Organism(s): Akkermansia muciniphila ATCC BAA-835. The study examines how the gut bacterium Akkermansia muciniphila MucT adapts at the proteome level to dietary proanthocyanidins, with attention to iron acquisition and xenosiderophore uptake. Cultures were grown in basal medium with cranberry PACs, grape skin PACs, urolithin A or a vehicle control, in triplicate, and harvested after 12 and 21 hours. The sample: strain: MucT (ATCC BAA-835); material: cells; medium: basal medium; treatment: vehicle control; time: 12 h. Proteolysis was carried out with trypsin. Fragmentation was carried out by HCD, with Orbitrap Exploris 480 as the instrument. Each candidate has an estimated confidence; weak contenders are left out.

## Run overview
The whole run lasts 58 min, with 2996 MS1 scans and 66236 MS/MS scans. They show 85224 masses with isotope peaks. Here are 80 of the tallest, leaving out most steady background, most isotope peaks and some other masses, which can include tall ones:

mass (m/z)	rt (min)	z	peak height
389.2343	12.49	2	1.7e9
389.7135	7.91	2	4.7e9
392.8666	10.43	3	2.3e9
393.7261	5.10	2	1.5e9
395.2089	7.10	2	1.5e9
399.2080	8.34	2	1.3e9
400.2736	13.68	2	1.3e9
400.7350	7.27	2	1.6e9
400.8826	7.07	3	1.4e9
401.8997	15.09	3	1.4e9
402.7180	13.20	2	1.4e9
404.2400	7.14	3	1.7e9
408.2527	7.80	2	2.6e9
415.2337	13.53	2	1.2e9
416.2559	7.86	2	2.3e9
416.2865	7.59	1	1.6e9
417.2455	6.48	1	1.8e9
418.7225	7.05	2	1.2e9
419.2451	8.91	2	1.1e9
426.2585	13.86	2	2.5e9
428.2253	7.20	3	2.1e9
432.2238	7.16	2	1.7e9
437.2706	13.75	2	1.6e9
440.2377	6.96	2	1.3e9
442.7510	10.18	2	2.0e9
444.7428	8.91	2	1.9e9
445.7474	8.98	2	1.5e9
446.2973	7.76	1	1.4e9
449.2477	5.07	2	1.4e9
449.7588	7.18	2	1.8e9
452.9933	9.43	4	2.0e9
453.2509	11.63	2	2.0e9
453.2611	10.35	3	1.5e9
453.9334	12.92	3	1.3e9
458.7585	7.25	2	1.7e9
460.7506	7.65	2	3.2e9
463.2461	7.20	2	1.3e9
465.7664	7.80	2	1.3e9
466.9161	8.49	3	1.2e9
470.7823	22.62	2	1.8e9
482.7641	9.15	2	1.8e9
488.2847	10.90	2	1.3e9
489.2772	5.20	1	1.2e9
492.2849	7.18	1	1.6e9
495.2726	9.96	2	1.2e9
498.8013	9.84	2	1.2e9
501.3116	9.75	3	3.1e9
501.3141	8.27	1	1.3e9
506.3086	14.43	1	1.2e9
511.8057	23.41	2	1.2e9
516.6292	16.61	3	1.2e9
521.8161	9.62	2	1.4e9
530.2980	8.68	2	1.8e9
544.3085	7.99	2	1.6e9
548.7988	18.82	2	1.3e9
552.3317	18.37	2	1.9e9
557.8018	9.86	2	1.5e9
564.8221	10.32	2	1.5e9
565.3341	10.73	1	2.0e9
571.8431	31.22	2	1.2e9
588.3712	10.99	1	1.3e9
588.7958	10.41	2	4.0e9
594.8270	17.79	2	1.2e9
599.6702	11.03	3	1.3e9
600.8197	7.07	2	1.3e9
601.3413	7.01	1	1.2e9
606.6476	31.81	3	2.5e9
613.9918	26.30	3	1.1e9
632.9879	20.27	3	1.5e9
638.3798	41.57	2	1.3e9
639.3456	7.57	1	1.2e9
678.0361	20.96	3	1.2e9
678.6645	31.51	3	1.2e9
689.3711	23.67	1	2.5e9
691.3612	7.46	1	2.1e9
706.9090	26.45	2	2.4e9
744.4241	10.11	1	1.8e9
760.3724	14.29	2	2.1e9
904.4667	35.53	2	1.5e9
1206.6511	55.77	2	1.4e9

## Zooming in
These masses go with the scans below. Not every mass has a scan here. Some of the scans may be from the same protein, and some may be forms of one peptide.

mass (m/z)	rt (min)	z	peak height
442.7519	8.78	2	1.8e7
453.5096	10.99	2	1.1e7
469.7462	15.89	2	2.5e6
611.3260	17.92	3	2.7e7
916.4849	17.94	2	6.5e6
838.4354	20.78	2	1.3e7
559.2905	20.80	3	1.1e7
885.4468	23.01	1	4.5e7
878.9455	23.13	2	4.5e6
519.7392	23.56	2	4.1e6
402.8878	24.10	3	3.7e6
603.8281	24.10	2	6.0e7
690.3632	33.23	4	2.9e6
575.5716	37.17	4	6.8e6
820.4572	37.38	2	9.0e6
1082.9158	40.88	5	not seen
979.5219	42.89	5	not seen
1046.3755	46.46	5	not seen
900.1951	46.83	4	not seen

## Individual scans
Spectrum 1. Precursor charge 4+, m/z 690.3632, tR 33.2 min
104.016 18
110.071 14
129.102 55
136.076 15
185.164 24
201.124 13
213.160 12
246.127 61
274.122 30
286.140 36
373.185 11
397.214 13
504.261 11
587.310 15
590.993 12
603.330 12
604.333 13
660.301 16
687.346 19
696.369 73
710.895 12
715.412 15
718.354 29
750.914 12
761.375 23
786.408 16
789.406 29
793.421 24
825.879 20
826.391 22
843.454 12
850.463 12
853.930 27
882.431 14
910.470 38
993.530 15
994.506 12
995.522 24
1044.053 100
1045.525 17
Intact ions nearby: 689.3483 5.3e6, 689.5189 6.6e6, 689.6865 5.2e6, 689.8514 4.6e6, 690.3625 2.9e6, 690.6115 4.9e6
Candidates, best first:
#1 C(pam)VVADIPGIIEGAHNNRGLGHEFLR	40%
Annotation:
y14++ 789.406
y15++ +E 853.930
y16++ +I 910.470
y18++ +GI 995.522
y19++ +P 1044.053
y19+++ 696.369
b2 +C(pam)V 274.122
a2 246.127
int(VAD) 286.140
Imm-H 110.071

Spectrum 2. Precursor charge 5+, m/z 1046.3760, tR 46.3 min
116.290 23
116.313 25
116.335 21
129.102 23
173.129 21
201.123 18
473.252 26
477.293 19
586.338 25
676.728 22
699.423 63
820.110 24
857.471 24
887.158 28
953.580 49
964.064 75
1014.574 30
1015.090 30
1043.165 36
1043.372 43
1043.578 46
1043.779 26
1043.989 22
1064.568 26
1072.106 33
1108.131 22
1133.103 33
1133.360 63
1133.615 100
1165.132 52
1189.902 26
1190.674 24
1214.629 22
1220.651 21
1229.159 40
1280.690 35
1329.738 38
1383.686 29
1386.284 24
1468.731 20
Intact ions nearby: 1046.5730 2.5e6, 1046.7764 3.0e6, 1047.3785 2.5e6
Candidates, best first: unknown

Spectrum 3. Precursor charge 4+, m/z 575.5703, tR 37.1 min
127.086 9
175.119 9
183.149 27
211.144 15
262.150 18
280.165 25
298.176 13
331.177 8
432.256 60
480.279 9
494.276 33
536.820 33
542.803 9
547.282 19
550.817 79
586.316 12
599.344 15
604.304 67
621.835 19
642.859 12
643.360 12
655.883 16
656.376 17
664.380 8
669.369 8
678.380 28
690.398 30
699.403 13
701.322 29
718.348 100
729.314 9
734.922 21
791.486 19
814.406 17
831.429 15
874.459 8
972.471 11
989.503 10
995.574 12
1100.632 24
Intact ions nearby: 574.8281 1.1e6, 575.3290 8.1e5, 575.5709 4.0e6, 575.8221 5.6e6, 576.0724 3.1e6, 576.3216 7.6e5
Candidates, best first:
#1 MRFPKVDIIPISALNGDGISR	99%
Annotation:
y1 +R 175.119
y2 +S 262.150
y4 +GI 432.256
y5 +D 547.282
y6 +G 604.304
y7 +N 718.348
y8 +L 831.429
y10 +SA 989.503
b7 874.459
b8++ +I 494.276
b9 +I 1100.632
b9++ 550.817
b10++ +P 599.344
b11++ +I 655.883
b12++ +S 699.403
b13++ +A 734.922
y7-NH3 701.322
y8-NH3 814.406
y10-NH3 972.471
b12-H2O++ 690.398
int(IP-CO) 183.149
int(IP) 211.144
int(PIS-H2O) 280.165
int(PIS) 298.176

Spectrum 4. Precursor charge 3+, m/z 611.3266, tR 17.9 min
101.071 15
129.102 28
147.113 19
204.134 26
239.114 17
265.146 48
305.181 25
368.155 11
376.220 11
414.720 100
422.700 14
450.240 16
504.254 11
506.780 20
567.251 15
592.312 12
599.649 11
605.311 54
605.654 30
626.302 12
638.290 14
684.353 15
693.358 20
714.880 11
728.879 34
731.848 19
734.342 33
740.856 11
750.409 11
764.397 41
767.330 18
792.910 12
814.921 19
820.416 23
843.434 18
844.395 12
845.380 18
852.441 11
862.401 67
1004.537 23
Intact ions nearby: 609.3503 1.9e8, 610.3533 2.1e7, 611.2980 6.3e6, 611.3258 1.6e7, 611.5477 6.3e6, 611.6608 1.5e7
Candidates, best first:
#1 RRTDALDALGNTTAATGK	99%
Annotation:
y1 +K 147.113
y2 +G 204.134
y3 +T 305.181
y4 +A 376.220
y9 820.416
y11 +AL 1004.537
b4++ 265.146
b7++ +ALD 414.720
b8++ +A 450.240
b9++ +L 506.780
b11++ +GN 592.312
b13++ +TT 693.358
b14++ +A 728.879
b15++ +A 764.397
b16++ +T 814.921
b17++ +G 843.434
y1-H2O 129.102
b13-H2O++ 684.353
p-NH3+++ 605.654
Likely co-fragmented peptide: THEAQAEVDKAAQTVQETNNTR, charge 4, m/z 611.05; its peaks: b2 239.114, b3 368.155, y4 504.254, b5 567.251, b6 638.290, y6 734.342, b7 767.330, y7 862.401

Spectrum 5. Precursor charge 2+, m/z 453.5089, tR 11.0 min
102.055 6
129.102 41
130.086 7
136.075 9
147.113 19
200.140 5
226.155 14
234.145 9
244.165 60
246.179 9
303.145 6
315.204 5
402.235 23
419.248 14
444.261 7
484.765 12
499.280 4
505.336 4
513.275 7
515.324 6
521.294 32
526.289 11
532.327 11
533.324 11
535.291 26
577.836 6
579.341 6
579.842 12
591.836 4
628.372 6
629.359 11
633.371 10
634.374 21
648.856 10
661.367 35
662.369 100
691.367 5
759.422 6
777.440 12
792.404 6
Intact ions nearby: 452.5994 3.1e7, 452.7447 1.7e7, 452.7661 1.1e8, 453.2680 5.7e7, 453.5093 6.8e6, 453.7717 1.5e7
Candidates, best first: no reliable match

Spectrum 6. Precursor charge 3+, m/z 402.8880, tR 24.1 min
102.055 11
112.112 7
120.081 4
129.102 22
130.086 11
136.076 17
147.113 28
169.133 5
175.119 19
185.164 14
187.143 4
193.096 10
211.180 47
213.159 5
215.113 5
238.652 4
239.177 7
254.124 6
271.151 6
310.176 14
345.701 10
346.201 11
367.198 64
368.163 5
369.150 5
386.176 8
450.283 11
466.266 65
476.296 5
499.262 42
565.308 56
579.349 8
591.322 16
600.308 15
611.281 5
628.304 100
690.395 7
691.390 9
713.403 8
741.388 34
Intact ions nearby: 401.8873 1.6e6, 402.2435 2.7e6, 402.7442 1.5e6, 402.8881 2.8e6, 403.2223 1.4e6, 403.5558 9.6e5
Candidates, best first:
#1 NRLDELVGYK	99%
Annotation:
y1 +K 147.113
y2 +Y 310.176
y3 +G 367.198
y4 +V 466.266
y5 +L 579.349
b2 +NR 271.151
b4 +LD 499.262
b5 +E 628.304
b6 +L 741.388
y1-H2O 129.102
y1-NH3 130.086
b2-NH3 254.124
b5-NH3 611.281
a5 600.308
int(LV-CO) 185.164
int(LV) 213.159
Imm-E 102.055
Imm-Y 136.076

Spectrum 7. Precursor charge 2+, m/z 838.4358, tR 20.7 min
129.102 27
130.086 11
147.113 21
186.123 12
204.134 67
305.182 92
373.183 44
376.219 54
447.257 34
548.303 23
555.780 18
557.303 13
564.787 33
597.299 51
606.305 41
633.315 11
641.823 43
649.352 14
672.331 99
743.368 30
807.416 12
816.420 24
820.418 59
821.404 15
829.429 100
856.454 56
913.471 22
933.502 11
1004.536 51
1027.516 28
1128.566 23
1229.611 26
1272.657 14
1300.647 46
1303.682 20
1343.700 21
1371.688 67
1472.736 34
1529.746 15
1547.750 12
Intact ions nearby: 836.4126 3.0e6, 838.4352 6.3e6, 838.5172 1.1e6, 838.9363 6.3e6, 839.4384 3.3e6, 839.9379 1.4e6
Compared with scan 4, the neutral mass is about 156.10 Da lighter. Shared peaks include scan 4's y1, y2, y3, y4, y9 and y11.
Candidates, best first:
#1 RTDALDALGNTTAATGK	99%
Annotation:
y1 +K 147.113
y2 +G 204.134
y3 +T 305.182
y4 +A 376.219
y5 +A 447.257
y6 +T 548.303
y7 +T 649.352
y9 +GN 820.418
y10 +L 933.502
y11 +A 1004.536
y14 +ALD 1303.682
b3 +RTD 373.183
b5 +AL 557.303
b6 +D 672.331
b7 +A 743.368
b8 +L 856.454
b9 +G 913.471
b10 +N 1027.516
b11 +T 1128.566
b11++ 564.787
b12 +T 1229.611
b13 +A 1300.647
b14 +A 1371.688
b15 +T 1472.736
b16 +G 1529.746
y1-H2O 129.102
y1-NH3 130.086
y2-H2O 186.123
b11-H2O++ 555.780
b12-H2O++ 606.305
b13-H2O++ 641.823
a13 1272.657
p-H2O++ 829.429

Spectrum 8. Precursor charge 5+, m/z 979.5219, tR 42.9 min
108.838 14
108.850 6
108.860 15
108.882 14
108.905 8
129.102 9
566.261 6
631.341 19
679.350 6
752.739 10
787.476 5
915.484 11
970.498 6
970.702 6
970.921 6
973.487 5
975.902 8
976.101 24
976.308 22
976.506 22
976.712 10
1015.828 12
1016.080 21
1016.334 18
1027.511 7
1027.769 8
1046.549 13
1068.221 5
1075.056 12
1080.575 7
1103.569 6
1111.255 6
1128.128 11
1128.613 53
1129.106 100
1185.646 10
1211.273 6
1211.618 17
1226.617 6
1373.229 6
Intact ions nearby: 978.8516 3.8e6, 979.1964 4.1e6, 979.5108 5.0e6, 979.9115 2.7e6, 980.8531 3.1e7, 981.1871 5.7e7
Candidates, best first: none found

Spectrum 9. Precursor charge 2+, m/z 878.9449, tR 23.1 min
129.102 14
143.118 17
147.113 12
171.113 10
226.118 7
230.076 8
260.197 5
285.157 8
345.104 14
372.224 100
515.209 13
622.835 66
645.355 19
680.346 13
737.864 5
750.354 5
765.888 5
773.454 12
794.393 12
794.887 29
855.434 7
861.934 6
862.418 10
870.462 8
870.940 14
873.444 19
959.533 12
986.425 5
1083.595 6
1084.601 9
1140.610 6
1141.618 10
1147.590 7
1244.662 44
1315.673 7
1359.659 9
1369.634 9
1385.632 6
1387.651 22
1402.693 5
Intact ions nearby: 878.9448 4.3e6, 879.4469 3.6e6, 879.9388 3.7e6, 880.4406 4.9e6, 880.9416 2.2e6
Candidates, best first: no reliable match

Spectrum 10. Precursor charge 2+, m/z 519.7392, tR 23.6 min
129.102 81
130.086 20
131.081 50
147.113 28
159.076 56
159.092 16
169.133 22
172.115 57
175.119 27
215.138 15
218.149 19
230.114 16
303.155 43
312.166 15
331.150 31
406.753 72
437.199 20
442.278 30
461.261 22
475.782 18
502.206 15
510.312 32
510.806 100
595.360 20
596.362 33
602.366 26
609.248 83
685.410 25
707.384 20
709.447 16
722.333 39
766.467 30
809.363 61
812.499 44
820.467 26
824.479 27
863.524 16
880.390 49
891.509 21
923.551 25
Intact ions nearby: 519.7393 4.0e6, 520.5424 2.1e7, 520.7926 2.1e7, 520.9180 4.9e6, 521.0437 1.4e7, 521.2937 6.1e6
Candidates, best first:
#1 SAASLGDMMR	99%
Annotation:
y1 +R 175.119
y3 +MM 437.199
y5 +GD 609.248
y6 +L 722.333
y7 +S 809.363
b2 +SA 159.076
b3 +A 230.114
a2 131.081

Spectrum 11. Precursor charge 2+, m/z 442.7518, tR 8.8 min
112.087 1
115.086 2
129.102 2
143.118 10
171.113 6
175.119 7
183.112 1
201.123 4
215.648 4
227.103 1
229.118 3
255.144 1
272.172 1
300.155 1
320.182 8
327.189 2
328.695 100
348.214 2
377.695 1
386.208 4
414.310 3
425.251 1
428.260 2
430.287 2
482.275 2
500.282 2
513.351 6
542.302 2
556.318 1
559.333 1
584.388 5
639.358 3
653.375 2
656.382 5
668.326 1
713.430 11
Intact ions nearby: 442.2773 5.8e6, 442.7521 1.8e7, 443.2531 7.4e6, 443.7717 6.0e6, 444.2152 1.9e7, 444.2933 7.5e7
Candidates, best first:
#1 LDPEVRR	99%
Annotation:
y1 +R 175.119
y3 +VR 430.287
y4 +E 559.333
y5 +P 656.382
y5++ 328.695
y6++ +D 386.208
b2 +LD 229.118
y4-NH3 542.302
y5-NH3 639.358
y5-NH3++ 320.182
y6-NH3++ 377.695
a2 201.123
int(PE) 227.103
int(PEVR) 482.275
Imm-R-NH3 112.087

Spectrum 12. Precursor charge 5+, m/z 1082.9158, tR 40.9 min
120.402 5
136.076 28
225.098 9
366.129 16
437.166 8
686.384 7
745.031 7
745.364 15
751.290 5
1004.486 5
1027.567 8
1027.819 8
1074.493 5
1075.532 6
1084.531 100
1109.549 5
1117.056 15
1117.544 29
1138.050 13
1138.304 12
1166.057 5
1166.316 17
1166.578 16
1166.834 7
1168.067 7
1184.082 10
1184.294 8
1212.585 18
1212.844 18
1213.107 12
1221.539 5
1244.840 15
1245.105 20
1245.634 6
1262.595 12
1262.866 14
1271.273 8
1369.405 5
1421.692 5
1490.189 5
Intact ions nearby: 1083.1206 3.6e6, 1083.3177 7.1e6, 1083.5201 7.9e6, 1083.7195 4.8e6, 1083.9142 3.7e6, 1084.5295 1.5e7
Candidates, best first: not identified

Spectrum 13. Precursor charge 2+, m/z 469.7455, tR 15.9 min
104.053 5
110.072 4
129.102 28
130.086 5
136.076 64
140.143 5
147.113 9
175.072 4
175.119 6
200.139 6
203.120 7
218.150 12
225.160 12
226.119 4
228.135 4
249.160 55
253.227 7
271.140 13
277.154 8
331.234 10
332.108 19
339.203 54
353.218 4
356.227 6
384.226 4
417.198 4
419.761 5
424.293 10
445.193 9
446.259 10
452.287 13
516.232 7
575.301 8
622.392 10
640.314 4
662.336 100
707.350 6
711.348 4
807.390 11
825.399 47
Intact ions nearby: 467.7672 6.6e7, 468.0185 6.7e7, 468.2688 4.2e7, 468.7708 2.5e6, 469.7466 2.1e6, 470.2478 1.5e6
Candidates, best first:
#1 LYSEDLAK	99%
Annotation:
y1 +K 147.113
y2 +A 218.150
y3 +L 331.234
y4 +D 446.259
y5 +E 575.301
y6 +S 662.336
y7 +Y 825.399
b2 +LY 277.154
y1-H2O 129.102
y1-NH3 130.086
y2-H2O 200.139
y7-H2O 807.390
a2 249.160
int(SED) 332.108
int(SEDL) 445.193
Imm-Y 136.076

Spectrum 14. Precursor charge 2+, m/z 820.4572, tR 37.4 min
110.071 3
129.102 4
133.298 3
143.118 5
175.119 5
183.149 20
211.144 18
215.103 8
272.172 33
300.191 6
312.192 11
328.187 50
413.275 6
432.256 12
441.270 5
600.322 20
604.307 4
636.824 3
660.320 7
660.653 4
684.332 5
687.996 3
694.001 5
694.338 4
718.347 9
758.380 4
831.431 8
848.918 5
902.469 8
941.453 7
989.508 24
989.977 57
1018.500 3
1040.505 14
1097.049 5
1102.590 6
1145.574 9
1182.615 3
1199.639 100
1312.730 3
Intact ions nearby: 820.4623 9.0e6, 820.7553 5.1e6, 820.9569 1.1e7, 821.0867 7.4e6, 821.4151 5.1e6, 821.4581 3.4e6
Compared with scan 3, the neutral mass is about 659.35 Da lighter. Shared peaks include that scan's y1, y4, y6, y7, y8 and y10. Moved by the same mass: scan 3's b7 to 215.103 (b2 here), b9 to 441.270 (b4 here).
Candidates, best first:
#1 VDIIPISALNGDGISR	99%
Annotation:
y1 +R 175.119
y4 +GIS 432.256
y6 +GD 604.307
y7 +N 718.347
y8 +L 831.431
y9 +A 902.469
y10 +S 989.508
y11 +I 1102.590
y12 +P 1199.639
y12++ 600.322
y13 +I 1312.730
b2 +VD 215.103
b3 +I 328.187
b4 +I 441.270
y12-NH3 1182.615
a3 300.191
a4 413.275
int(IP-CO) 183.149
int(IP) 211.144

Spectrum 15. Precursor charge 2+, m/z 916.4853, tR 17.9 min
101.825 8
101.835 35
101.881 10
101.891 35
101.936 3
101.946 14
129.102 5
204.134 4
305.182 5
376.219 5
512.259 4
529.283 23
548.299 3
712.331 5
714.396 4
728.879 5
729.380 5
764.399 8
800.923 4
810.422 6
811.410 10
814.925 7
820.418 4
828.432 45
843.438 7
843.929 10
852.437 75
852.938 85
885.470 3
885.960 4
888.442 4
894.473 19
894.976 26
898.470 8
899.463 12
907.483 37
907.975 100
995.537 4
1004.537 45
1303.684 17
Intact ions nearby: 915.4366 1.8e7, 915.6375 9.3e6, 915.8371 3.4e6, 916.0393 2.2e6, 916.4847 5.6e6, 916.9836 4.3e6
Same neutral mass as scan 4, at another charge and at about the same time. Shared peaks include scan 4's b15++, b16++, b17++, y2, y3, y4, y9 and y11.
Candidates, best first:
#1 RRTDALDALGNTTAATGK	99%
Annotation:
y2 +GK 204.134
y3 +T 305.182
y4 +A 376.219
y6 +TA 548.299
y9 +GNT 820.418
y11 +AL 1004.537
y14 +ALD 1303.684
b4 529.283
b7 +ALD 828.432
b8 +A 899.463
b14++ 728.879
b15++ +A 764.399
b16++ +T 814.925
b17++ +G 843.438
y1-H2O 129.102
b4-NH3 512.259
b7-H2O 810.422
b7-NH3 811.410
p-H2O++ 907.483
p-NH3++ 907.975
b14++ 13C 729.380

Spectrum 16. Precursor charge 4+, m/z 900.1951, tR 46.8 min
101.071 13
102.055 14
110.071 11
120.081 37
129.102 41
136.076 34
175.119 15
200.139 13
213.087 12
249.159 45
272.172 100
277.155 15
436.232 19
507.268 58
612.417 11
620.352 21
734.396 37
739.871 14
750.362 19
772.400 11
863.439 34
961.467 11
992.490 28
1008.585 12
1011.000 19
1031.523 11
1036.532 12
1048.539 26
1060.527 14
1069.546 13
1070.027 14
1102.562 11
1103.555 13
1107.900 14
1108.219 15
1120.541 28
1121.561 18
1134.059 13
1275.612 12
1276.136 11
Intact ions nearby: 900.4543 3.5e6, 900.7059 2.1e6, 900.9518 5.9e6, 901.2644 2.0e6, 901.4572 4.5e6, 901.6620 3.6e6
Candidates, best first:
#1 LYSEDLAKQPWFVVANKMDLEGAEENLANFR	90%
Annotation:
y1 +R 175.119
y3 +NF 436.232
y4 +A 507.268
y5 +L 620.352
y6 +N 734.396
y7 +E 863.439
y8 +E 992.490
y10 +GA 1120.541
y17++ 961.467
y18++ +V 1011.000
y19++ +V 1060.527
y20++ +F 1134.059
b2 +LY 277.155
b9 1048.539
b12++ +PWF 739.871
a2 249.159
int(AK) 200.139
Imm-Q 101.071
Imm-E 102.055
Imm-F 120.081
Imm-Y 136.076

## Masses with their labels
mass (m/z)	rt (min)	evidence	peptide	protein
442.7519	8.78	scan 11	LDPEVRR	hppA
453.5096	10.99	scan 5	no label	-
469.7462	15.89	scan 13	LYSEDLAK	obg
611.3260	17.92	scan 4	RRTDALDALGNTTAATGK	hppA
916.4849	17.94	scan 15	RRTDALDALGNTTAATGK	hppA
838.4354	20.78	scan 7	RTDALDALGNTTAATGK	hppA
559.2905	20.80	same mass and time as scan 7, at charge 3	RTDALDALGNTTAATGK	hppA
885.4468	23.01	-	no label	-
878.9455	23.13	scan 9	no label	-
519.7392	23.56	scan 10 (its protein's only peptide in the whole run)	SAASLGDMMR	Uncharacterized protein (B2ULK4) (rests on one peptide)
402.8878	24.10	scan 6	NRLDELVGYK	obg
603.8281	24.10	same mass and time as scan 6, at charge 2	NRLDELVGYK	obg
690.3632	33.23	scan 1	C(pam)VVADIPGIIEGAHNNRGLGHEFLR (only a guess)	obg, if the peptide is right
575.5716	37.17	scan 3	MRFPKVDIIPISALNGDGISR	obg
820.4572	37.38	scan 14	VDIIPISALNGDGISR	obg
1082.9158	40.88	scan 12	no label	-
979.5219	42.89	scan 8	no label	-
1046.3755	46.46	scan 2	no label	-
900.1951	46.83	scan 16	LYSEDLAKQPWFVVANKMDLEGAEENLANFR	obg

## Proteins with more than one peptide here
- Scans 3, 6, 13, 14 and 16: 5 peptides of GTPase Obg (obg, B2UQ30). These scans cover residues 284-335 and 338-347 of its 350 residues. Scan 1 may belong here too.
- Scans 4, 7, 11 and 15: 3 peptides of Putative K(+)-stimulated pyrophosphate-energized sodium pump (hppA, B2ULG2). These scans cover residues 467-490 of its 742 residues.